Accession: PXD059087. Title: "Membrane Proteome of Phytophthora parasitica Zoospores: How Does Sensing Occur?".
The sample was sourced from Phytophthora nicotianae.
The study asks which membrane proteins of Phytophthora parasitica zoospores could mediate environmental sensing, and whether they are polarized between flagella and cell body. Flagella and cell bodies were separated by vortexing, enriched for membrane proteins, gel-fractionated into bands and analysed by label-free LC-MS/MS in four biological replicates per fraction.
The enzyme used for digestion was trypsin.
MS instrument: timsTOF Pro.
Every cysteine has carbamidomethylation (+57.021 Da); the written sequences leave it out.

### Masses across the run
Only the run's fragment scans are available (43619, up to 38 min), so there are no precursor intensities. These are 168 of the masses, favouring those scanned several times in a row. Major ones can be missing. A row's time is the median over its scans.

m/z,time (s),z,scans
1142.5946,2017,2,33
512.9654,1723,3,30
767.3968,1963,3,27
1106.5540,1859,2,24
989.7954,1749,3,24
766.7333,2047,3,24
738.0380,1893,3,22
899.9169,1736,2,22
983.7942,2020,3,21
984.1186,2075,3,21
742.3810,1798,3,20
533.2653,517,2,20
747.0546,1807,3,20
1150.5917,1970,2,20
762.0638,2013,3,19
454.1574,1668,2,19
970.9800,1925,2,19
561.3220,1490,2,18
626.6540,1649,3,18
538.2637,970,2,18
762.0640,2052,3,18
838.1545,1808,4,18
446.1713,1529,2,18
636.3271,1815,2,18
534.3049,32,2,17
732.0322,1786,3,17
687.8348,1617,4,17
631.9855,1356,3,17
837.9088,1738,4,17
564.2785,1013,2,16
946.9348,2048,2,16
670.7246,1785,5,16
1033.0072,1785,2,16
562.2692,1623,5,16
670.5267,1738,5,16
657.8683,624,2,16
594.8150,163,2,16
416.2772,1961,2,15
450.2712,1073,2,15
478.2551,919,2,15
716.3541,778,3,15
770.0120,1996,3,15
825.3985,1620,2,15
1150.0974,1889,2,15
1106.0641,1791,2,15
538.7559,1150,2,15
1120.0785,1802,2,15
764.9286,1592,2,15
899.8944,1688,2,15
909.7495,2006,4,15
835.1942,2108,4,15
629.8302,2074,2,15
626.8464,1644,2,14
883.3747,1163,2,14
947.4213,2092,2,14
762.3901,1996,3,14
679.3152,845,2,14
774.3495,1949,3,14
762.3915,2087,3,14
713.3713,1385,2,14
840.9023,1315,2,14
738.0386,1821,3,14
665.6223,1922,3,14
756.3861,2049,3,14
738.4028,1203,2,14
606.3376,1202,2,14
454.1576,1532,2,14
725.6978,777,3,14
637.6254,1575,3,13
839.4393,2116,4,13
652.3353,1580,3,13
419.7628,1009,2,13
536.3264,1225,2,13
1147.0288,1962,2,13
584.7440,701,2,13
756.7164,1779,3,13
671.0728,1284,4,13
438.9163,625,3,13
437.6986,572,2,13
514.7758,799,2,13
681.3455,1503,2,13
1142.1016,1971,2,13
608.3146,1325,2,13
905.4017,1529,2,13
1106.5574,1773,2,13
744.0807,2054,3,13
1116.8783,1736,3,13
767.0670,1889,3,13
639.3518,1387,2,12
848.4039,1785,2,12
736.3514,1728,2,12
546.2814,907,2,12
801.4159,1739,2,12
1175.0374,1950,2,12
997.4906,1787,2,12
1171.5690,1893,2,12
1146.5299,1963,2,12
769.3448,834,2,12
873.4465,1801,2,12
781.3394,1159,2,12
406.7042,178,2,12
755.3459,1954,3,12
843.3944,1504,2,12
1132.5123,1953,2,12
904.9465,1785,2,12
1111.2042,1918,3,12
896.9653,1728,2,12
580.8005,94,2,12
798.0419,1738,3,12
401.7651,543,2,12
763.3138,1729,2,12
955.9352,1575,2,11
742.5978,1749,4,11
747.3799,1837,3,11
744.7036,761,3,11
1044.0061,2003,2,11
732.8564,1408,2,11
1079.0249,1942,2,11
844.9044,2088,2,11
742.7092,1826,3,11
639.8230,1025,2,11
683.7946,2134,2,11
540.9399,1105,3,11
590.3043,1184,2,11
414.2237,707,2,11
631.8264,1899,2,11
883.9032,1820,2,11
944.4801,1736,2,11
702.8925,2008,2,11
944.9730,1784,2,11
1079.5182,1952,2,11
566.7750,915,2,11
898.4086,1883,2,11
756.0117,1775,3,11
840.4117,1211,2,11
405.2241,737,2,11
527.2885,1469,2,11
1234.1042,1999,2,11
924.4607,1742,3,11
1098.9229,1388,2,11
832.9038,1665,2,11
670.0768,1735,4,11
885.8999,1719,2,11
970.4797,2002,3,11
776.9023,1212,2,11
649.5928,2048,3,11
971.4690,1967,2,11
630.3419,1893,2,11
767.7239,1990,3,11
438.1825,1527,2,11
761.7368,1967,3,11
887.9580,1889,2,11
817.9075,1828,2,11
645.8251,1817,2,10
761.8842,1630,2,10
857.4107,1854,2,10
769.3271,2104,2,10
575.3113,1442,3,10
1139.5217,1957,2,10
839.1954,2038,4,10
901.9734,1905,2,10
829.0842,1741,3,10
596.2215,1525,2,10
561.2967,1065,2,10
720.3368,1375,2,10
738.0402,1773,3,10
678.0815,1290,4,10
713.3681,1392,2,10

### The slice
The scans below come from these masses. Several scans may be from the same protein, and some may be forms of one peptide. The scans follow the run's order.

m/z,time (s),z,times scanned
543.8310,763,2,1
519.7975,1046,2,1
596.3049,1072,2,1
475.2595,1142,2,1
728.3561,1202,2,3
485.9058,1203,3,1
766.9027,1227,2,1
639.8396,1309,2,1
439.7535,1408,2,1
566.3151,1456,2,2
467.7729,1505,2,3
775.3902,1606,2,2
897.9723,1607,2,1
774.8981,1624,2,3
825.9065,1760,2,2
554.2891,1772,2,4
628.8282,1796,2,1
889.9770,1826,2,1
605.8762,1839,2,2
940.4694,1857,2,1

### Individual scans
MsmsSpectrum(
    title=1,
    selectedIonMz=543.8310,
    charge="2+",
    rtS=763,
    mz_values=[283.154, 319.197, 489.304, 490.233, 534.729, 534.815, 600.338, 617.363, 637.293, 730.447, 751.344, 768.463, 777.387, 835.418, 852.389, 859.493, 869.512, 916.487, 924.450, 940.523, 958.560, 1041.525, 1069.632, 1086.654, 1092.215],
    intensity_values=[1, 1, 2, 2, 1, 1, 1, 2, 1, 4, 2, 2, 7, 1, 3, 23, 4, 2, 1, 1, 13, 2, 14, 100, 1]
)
Fragment ions:
  319.197 y3
  489.304 y5
  600.338 y6-NH3
  617.363 y6
  730.447 y7
  768.463 b7
  859.493 y8
  869.512 b8
  958.560 y9
  1086.654 prec
Call: KVELQGLTAK - 99%

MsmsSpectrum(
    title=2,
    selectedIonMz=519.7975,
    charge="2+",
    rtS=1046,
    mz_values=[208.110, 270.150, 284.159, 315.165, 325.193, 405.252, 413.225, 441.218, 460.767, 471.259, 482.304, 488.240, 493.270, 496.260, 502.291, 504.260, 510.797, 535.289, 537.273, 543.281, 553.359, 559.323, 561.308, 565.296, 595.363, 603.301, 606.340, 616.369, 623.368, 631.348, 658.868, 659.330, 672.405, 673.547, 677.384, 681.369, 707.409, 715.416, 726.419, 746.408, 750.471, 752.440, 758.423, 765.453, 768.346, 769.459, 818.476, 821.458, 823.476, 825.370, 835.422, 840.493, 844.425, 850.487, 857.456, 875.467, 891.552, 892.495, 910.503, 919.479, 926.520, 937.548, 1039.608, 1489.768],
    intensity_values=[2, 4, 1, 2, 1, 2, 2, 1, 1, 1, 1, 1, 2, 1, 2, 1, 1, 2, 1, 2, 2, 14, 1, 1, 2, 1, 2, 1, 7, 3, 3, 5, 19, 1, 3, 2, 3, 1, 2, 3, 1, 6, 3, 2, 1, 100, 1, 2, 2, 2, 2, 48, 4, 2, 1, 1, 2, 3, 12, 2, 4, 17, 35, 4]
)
Fragment ions:
  270.150 b3
  315.165 y3-NH3
  460.767 y9-NH3++
  510.797 prec-H2O++
  559.323 y5
  672.405 y6
  707.409 b7
  752.440 y7-NH3
  769.459 y7
  821.458 b8
  823.476 y8-NH3
  840.493 y8
  875.467 b9-NH3
  892.495 b9
  937.548 y9
Call: TPAPLNLNAK - 90%

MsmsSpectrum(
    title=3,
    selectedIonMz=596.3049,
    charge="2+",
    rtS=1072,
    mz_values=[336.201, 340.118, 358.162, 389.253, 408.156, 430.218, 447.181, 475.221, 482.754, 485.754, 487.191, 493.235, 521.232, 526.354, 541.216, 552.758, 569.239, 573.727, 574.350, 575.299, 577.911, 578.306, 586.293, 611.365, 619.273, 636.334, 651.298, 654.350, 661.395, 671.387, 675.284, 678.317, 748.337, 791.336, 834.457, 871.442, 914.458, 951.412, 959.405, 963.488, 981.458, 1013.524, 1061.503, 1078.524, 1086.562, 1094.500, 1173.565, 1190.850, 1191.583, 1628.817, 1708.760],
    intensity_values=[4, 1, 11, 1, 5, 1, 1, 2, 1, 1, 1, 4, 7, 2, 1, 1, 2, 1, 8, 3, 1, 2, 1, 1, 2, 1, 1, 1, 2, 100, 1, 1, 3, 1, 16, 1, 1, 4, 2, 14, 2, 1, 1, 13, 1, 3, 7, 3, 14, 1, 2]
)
Fragment ions:
  336.201 y6++
  358.162 b3
  389.253 y3
  493.235 a4
  521.232 b4
  654.350 y6-NH3
  671.387 y6
  834.457 y7
  963.488 y8
  1061.503 y9-NH3
  1078.524 y9
Call: LDEYPGQLTR - 99%

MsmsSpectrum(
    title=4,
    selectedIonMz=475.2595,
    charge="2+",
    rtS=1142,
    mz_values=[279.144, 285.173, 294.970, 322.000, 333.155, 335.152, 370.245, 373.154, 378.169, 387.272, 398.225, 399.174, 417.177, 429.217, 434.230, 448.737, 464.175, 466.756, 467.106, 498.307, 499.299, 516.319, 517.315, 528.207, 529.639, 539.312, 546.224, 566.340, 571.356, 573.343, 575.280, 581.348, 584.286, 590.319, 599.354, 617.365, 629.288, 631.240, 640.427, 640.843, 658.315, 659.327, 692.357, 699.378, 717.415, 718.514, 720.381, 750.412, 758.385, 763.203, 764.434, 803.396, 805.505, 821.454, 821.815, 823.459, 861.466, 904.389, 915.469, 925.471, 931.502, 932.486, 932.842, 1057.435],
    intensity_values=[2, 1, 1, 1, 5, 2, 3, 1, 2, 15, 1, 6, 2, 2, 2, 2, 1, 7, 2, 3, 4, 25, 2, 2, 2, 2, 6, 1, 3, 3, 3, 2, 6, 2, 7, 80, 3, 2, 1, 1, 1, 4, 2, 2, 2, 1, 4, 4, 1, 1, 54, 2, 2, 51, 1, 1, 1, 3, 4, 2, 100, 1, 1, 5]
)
Fragment ions:
  333.155 b3
  370.245 y3-NH3
  378.169 internal FTE
  387.272 y3
  417.177 b4-NH3
  498.307 y4-H2O
  516.319 y4
  546.224 b5-NH3
  599.354 y5-H2O
  617.365 y5
  658.315 b6-H2O
  758.385 b7-NH3
  764.434 y6
  821.454 y7
Call: QGFTEIVR - 99%

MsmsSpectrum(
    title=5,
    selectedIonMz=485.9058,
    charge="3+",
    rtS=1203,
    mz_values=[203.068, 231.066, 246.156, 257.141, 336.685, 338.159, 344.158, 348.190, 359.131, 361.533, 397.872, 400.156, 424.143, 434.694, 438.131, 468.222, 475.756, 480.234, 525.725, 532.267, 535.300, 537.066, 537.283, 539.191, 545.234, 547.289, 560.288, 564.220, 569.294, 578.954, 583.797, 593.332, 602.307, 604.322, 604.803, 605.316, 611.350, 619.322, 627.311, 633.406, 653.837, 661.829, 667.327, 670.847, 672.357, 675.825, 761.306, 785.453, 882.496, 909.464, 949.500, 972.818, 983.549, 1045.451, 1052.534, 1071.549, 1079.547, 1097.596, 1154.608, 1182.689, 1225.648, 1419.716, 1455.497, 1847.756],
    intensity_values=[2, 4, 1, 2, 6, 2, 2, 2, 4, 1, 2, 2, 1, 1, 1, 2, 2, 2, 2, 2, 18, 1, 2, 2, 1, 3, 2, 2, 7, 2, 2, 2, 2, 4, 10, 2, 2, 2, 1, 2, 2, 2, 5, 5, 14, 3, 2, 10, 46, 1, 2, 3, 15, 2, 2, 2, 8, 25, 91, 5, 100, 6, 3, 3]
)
Fragment ions:
  203.068 a2
  246.156 y2
  336.685 y6++
  344.158 internal AGNT
  480.234 prec-NH3+++
  535.300 y5
  569.294 y11-NH3++
  604.322 y12-H2O++
  604.803 y12-NH3++
  661.829 y13-H2O++
  670.847 y13++
  672.357 y6
  785.453 y7
  882.496 y8
  983.549 y9
  1097.596 y10
  1154.608 y11
  1225.648 y12
Call: DDAGNTPLHFAAAR - 99%

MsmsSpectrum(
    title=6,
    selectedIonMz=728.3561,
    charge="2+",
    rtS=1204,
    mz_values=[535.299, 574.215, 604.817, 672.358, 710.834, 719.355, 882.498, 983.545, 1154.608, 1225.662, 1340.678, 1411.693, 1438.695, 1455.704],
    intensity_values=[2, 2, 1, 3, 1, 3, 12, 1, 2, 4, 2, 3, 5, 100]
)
The same neutral mass as scan 5, at another charge and at about the same time. Recurring here: that scan's y5, y6, y8, y9, y11 and y12.
Fragment ions:
  535.299 y5
  574.215 b6
  604.817 y12-NH3++
  672.358 y6
  719.355 prec-H2O++
  882.498 y8
  983.545 y9
  1154.608 y11
  1225.662 y12
  1340.678 y13
  1455.704 prec
Call: DDAGNTPLHFAAAR - 99%

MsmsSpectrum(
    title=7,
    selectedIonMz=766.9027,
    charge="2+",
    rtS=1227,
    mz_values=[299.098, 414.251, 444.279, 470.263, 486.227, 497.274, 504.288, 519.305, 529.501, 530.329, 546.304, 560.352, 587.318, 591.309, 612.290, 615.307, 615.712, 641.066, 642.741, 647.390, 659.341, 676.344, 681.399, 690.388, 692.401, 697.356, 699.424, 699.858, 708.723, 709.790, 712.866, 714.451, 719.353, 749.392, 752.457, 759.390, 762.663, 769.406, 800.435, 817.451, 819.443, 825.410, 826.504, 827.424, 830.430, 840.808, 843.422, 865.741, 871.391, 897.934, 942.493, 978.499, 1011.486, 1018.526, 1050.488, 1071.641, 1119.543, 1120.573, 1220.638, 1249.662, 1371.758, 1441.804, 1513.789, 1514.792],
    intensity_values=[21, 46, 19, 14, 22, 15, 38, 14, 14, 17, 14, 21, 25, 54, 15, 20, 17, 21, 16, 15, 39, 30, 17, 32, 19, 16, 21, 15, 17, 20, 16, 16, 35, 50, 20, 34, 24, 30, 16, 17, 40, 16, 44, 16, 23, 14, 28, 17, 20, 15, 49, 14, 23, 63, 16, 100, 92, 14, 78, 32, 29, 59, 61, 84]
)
Fragment ions:
  497.274 b5-H2O
  504.288 y4
  690.388 y6
  697.356 b7-NH3
  819.443 y7
  825.410 b8-H2O
  843.422 b8
  942.493 b9
  1018.526 y9
  1220.638 y11
Call: VNVTTAQEVSPLM(ox)K - 90%

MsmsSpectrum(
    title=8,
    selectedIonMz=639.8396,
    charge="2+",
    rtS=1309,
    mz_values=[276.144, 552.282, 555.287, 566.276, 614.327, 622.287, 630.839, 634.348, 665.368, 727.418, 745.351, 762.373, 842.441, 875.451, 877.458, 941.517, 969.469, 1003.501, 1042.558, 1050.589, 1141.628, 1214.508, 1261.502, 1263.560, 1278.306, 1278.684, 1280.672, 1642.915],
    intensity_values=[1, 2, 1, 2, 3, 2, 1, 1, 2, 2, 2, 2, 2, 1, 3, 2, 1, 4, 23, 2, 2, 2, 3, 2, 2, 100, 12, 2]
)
Fragment ions:
  552.282 b5
  614.327 y6
  630.839 prec-H2O++
  665.368 b6
  727.418 y7
  842.441 y8
  877.458 b8
  941.517 y9
  1042.558 y10
  1141.628 y11
  1278.684 prec
Call: HVTVDLPDVAGR - 90%

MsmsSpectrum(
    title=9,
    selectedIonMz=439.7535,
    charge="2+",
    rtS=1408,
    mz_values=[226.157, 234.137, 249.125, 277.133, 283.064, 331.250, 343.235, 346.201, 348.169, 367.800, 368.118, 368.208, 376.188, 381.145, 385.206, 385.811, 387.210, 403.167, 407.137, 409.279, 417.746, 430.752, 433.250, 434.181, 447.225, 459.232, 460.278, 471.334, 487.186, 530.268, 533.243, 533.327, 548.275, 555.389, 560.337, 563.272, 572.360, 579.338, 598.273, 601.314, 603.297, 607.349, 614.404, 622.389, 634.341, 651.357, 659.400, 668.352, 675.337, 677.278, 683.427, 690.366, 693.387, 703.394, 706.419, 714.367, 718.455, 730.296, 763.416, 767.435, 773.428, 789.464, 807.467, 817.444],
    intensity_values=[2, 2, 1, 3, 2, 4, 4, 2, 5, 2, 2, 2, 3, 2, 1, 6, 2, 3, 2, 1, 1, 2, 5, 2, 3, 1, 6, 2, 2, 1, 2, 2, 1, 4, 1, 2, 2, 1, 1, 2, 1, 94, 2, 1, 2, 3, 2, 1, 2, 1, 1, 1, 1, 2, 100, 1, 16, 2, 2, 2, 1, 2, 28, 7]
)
Fragment ions:
  376.188 internal VFE
  430.752 prec-H2O++
  447.225 internal VFEA
  460.278 y4
  530.268 b5-H2O
  548.275 b5
  607.349 y5
  706.419 y6
  807.467 y7
Call: ATVFEALK - 99%

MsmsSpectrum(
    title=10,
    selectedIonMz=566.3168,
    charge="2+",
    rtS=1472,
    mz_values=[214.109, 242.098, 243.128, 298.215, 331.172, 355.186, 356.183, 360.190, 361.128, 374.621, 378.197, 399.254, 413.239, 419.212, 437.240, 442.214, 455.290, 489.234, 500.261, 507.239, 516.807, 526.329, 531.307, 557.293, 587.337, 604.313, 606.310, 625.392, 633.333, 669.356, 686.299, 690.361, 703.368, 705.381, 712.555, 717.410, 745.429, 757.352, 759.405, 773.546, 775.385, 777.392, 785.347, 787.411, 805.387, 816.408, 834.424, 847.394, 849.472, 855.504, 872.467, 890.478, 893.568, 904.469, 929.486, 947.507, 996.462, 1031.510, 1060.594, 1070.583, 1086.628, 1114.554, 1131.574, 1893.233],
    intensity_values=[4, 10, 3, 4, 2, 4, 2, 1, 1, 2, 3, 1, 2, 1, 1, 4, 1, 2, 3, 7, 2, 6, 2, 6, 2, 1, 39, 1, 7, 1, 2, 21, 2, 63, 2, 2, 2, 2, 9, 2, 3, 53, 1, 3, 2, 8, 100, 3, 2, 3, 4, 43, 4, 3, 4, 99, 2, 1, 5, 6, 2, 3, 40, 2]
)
Fragment ions:
  298.215 b3
  360.190 y4-H2O
  378.197 y4
  455.290 internal LLEV
  489.234 y5-H2O
  507.239 y5
  526.329 b5
  606.310 y6
  625.392 b6
  705.381 y7
  816.408 y8-H2O
  834.424 y8
  929.486 y9-H2O
  947.507 y9
  1060.594 y10
Call: ALLEVVESGSK - 99%

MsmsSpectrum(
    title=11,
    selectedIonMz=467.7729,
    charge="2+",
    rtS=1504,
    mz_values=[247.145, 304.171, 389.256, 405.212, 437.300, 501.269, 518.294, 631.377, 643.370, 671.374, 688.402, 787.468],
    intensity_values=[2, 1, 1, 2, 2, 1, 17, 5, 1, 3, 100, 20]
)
Fragment ions:
  247.145 b2
  304.171 b3
  405.212 y3
  501.269 y4-NH3
  518.294 y4
  631.377 b6
  671.374 y6-NH3
  688.402 y6
  787.468 y7
Call: FVGILTER - 99%

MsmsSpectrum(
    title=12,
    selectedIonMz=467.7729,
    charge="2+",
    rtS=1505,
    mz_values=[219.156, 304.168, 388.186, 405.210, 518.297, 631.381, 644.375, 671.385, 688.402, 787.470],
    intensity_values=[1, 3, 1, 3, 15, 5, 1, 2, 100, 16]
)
The same precursor as scan 11 and at about the same time. The peaks in common include that scan's b3, b6, y3, y4, y6 and y7.
Fragment ions:
  304.168 b3
  388.186 y3-NH3
  405.210 y3
  518.297 y4
  631.381 b6
  671.385 y6-NH3
  688.402 y6
  787.470 y7
Call: FVGILTER - 99%

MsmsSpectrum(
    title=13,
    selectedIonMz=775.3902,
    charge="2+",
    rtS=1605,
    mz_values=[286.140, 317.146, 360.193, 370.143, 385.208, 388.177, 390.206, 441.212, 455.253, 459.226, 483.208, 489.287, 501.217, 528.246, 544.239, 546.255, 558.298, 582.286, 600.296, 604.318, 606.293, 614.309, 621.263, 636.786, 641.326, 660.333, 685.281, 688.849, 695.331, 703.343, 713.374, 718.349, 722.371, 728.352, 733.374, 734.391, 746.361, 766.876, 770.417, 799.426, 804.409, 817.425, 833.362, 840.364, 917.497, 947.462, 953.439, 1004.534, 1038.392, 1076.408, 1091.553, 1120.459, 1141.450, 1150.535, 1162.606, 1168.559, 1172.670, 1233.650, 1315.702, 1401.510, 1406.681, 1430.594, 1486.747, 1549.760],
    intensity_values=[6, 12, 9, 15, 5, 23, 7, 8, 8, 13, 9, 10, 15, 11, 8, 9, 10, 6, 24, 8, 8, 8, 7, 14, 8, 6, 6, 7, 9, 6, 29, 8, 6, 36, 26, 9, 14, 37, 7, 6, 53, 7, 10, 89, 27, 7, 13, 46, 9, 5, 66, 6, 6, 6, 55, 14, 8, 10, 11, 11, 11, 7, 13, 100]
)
Fragment ions:
  317.146 b4
  360.193 a5
  388.177 b5
  441.212 b6-H2O
  459.226 b6
  528.246 b7-H2O
  546.255 b7
  604.318 y5
  728.352 b9-H2O
  733.374 y6
  746.361 b9
  766.876 prec-NH3++
  804.409 y7
  817.425 b10
  917.497 y8
  1004.534 y9
  1091.553 y10
  1162.606 y11
  1233.650 y12
Call: SSAAAASSLAEMNALR - 99%

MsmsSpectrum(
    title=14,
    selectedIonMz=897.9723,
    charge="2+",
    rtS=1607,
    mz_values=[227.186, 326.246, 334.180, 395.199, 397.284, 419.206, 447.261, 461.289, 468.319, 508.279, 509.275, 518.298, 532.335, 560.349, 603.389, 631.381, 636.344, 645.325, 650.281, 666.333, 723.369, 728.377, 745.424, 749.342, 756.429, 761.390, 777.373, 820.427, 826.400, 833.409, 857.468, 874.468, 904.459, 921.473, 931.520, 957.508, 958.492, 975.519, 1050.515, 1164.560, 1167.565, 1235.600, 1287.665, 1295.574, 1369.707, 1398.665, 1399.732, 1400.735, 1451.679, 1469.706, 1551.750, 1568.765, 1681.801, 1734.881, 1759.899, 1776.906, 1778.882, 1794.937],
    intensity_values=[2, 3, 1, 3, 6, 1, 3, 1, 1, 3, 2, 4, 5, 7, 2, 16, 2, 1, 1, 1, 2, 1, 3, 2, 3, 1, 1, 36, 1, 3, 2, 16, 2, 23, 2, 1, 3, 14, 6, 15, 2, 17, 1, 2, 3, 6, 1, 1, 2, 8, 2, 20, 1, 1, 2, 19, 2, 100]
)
Fragment ions:
  326.246 b3
  334.180 internal VAY
  395.199 y3
  397.284 b4
  447.261 internal IVAY
  508.279 y4
  560.349 b5
  603.389 a6
  631.381 b6
  636.344 y5
  723.369 y6
  745.424 b7
  756.429 y7-CH4SO
  820.427 y7
  874.468 b8
  904.459 y8-NH3
  921.473 y8
  957.508 b9-H2O
  958.492 b9-NH3
  975.519 b9
  1050.515 y9
  1164.560 y10
  1235.600 y11
  1287.665 b12
  1398.665 y12
  1400.735 b13
  1451.679 y13-H2O
  1469.706 y13
  1551.750 y14-NH3
  1568.765 y14
  1794.937 prec
Call: LIVAYANETPSQLM(ox)TK - 99%

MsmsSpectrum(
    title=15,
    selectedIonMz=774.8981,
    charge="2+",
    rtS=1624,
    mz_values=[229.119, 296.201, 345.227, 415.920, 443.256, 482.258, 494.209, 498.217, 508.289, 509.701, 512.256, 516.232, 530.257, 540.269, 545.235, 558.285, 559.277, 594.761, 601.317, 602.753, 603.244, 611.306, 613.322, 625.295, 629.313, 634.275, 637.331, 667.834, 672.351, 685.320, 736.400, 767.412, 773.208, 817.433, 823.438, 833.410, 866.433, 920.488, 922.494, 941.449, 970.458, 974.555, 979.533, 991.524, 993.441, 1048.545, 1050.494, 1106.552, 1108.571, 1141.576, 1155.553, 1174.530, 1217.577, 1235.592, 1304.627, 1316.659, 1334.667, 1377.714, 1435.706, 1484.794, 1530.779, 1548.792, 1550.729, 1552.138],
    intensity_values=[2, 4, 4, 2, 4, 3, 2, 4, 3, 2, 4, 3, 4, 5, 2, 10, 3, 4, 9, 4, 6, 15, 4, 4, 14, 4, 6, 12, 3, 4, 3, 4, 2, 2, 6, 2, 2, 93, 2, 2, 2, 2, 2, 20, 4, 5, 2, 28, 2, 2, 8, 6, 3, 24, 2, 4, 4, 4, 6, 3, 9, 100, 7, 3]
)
Fragment ions:
  229.119 internal VE
  296.201 b3-H2O
  345.227 y3
  443.256 b4
  508.289 y4
  540.269 b5-H2O
  558.285 b5
  601.317 a6
  611.306 b6-H2O
  629.313 b6
  637.331 y5
  667.834 y12++
  736.400 y6
  823.438 y7
  920.488 y8
  991.524 y9
  1106.552 y10
  1217.577 y11-H2O
  1235.592 y11
  1316.659 y12-H2O
  1334.667 y12
  1435.706 y13
  1548.792 prec
Call: LTVEDAPSVEYVAR - 99%

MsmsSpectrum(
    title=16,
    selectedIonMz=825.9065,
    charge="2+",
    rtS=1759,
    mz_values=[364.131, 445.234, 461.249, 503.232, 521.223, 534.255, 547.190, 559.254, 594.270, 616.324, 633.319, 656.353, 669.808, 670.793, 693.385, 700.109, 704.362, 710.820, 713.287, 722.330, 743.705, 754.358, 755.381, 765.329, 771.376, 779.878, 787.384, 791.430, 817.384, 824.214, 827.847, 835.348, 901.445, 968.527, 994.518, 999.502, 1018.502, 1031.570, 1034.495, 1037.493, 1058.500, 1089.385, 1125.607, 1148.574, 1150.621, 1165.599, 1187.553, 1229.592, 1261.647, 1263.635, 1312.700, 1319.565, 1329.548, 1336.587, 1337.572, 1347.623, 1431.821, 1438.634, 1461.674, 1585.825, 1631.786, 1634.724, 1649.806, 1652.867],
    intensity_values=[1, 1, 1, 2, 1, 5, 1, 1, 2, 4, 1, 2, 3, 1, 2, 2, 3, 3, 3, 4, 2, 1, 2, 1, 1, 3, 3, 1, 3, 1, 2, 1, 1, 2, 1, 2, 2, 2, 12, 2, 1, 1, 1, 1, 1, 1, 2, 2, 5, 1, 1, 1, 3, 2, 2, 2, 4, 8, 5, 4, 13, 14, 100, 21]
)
Fragment ions:
  503.232 b5
  534.255 y6
  616.324 b6
  633.319 y7
  704.362 y8
  1034.495 y11
  1261.647 y13
  1649.806 prec
Call: M(ox)AGINLGCLAVSGEGGK picked at isotope +1 - 85%

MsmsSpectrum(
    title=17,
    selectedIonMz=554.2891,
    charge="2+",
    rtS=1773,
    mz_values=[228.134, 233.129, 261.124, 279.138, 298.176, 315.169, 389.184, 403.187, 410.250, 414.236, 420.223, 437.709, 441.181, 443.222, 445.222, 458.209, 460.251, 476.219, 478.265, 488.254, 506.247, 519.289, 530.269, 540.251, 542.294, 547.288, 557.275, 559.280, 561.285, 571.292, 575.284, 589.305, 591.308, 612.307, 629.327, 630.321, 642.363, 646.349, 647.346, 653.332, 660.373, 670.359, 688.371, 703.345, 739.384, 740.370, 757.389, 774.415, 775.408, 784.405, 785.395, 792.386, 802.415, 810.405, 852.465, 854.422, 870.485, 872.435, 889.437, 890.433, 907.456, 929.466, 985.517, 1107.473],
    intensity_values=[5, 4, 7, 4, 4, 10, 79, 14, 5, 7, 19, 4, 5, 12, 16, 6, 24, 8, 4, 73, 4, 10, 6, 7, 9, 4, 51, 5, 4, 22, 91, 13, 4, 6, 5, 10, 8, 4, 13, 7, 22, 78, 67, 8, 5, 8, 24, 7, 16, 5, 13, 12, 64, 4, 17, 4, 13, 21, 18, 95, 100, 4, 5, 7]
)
Fragment ions: none made
Call: unknown

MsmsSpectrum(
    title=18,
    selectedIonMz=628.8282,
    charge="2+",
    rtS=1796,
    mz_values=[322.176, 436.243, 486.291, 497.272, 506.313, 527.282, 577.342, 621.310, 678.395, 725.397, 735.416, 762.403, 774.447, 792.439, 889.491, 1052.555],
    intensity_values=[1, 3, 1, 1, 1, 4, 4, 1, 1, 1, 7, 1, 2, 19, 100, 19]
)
Fragment ions:
  436.243 y9-H2O++
  497.272 internal PGGTAI
  506.313 y4
  577.342 y5
  678.395 y6
  735.416 y7
  792.439 y8
  889.491 y9
  1052.555 y10
Call: GFYPGGTAIAFR - 99%

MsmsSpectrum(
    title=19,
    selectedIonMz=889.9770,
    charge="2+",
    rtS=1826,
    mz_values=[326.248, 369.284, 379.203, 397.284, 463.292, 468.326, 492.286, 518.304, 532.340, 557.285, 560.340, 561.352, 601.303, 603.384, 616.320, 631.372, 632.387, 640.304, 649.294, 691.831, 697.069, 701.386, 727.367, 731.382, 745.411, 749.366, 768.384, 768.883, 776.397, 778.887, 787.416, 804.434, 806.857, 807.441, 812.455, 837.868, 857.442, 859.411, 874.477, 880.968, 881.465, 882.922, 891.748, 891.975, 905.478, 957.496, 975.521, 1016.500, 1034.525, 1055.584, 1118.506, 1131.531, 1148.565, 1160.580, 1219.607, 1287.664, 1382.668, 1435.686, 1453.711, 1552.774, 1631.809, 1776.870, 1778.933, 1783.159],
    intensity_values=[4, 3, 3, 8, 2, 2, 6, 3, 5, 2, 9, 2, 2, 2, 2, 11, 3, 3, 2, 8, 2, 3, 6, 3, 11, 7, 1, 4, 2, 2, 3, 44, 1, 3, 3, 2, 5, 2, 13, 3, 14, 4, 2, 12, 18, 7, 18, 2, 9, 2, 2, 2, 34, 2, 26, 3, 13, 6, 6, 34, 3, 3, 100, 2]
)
Compared with scan 14, the neutral mass is about 15.99 Da lighter. The peaks in common include that scan's b3, b4, b5, b8, b9 and b12. Shifted by that mass: that scan's y3 to 379.203, y4 to 492.286, y7 to 804.434, y8 to 905.478, y9 to 1034.525.
Fragment ions:
  326.248 b3
  379.203 y3
  397.284 b4
  492.286 y4
  560.340 b5
  601.303 y11-H2O++
  691.831 y12++
  727.367 y13++
  768.384 y14-NH3++
  787.416 y7-NH3
  804.434 y7
  857.442 b8-NH3
  874.477 b8
  880.968 prec-H2O++
  881.465 prec-NH3++
  905.478 y8
  957.496 b9-H2O
  975.521 b9
  1016.500 y9-H2O
  1034.525 y9
  1131.531 y10-NH3
  1148.565 y10
  1219.607 y11
  1287.664 b12
  1382.668 y12
  1435.686 y13-H2O
  1453.711 y13
  1552.774 y14
  1778.933 prec
Call: LIVAYANETPSQLMTK - 99%

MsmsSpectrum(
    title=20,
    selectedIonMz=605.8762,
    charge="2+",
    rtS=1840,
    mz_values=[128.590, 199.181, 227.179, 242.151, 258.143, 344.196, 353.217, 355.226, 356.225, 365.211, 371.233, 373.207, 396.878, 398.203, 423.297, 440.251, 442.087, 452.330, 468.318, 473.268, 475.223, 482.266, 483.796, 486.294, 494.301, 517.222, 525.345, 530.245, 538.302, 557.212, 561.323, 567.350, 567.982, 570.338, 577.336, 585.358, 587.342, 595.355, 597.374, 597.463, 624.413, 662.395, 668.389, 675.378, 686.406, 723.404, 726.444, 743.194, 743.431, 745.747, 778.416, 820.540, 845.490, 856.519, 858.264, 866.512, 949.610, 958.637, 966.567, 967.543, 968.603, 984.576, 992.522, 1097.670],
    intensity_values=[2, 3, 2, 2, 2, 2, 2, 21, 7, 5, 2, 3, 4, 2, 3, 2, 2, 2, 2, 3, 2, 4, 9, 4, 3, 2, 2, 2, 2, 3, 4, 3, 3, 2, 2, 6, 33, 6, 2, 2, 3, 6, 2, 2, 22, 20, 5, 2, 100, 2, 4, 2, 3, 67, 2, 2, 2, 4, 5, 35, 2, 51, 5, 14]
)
Fragment ions:
  199.181 a2
  227.179 b2
  242.151 internal IQ
  371.233 internal LGVT
  373.207 y3
  468.318 b4
  486.294 y4
  525.345 b5
  587.342 y5
  624.413 b6
  668.389 y6-H2O
  686.406 y6
  743.431 y7
  820.540 b8-H2O
  856.519 y8
  966.567 y9-H2O
  967.543 y9-NH3
  984.576 y9
  1097.670 y10
Call: LIQLGVTIEPK - 99%

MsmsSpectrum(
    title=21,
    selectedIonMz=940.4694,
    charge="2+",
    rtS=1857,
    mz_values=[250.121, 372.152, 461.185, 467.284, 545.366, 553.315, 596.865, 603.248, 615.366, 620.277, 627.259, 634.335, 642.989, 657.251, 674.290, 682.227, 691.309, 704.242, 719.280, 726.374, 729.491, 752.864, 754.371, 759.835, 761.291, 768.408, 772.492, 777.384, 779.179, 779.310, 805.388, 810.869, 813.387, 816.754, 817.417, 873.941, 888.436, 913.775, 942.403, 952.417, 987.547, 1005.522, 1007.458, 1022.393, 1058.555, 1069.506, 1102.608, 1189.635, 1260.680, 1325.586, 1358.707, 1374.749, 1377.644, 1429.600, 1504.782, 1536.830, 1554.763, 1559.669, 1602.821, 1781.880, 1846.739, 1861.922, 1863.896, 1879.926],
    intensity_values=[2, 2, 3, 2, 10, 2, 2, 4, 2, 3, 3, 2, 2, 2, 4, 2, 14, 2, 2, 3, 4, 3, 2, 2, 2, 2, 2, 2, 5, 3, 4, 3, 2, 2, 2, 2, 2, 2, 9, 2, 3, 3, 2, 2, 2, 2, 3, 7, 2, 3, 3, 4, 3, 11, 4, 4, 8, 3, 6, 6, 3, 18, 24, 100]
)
Fragment ions:
  250.121 a2
  545.366 y5
  603.248 b5-NH3
  620.277 b5
  674.290 b6-NH3
  691.309 b6
  729.491 y7
  1022.393 b9
  1102.608 y10
  1189.635 y11
  1260.680 y12
  1602.821 y15
Call: NYVENASDEEAITLAIK - 90%

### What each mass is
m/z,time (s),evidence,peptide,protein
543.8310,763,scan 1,KVELQGLTAK,Cytochrome c1 (W2LCZ1)
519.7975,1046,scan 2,TPAPLNLNAK,Uncharacterized protein (W2H4E2)
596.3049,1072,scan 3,LDEYPGQLTR,ATP-dependent protease hslV (W2K7Q6)
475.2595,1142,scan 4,QGFTEIVR,Mitochondrial DNA replication protein YHM2 (W2LNE2)
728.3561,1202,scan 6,DDAGNTPLHFAAAR,Uncharacterized protein (W2H4E2)
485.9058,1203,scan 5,DDAGNTPLHFAAAR,Uncharacterized protein (W2H4E2)
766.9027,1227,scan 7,VNVTTAQEVSPLM(ox)K,Uncharacterized protein (W2H4E2)
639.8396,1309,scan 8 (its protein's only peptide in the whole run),HVTVDLPDVAGR,AAA+ ATPase domain-containing protein (W2NS32) (rests on one peptide)
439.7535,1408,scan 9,ATVFEALK,Cytochrome c1 (W2LCZ1)
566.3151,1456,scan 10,ALLEVVESGSK,Proteasome subunit alpha type (W2HBV4)
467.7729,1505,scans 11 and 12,FVGILTER,Cytochrome c1 (W2LCZ1)
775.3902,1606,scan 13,SSAAAASSLAEMNALR,TRAF3-interacting protein 1 (W2LQQ0)
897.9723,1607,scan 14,LIVAYANETPSQLM(ox)TK,Cytochrome c1 (W2LCZ1)
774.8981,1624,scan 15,LTVEDAPSVEYVAR,Proteasome subunit alpha type (W2HBV4)
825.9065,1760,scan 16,M(ox)AGINLGCLAVSGEGGK picked at isotope +1,Cytochrome c1 (W2LCZ1)
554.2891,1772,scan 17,no label,-
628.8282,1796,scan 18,GFYPGGTAIAFR,Mitochondrial DNA replication protein YHM2 (W2LNE2)
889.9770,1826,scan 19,LIVAYANETPSQLMTK,Cytochrome c1 (W2LCZ1)
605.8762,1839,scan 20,LIQLGVTIEPK,Uncharacterized protein (W2H4E2)
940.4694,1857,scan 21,NYVENASDEEAITLAIK,Proteasome subunit alpha type (W2HBV4)

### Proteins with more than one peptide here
- Scans 1, 9, 11, 12, 14, 16 and 19: 5 peptides of Cytochrome c1 (AM588_10007784, W2LCZ1). These scans cover residues 52-59, 61-85, 90-99 and 113-128 of its 184 residues.
- Scans 2, 5, 6, 7 and 20: 4 peptides of Uncharacterized protein (L915_06500, W2H4E2). These scans cover residues 42-51, 107-131 and 147-160 of its 237 residues.
- Scans 4 and 18: 2 peptides of Mitochondrial DNA replication protein YHM2 (AM587_10017517, W2LNE2). These scans cover residues 155-166 and 175-182 of its 292 residues.
- Scans 10, 15 and 21: 3 peptides of Proteasome subunit alpha type (L914_03943, W2HBV4). These scans cover residues 97-110 and 176-203 of its 249 residues.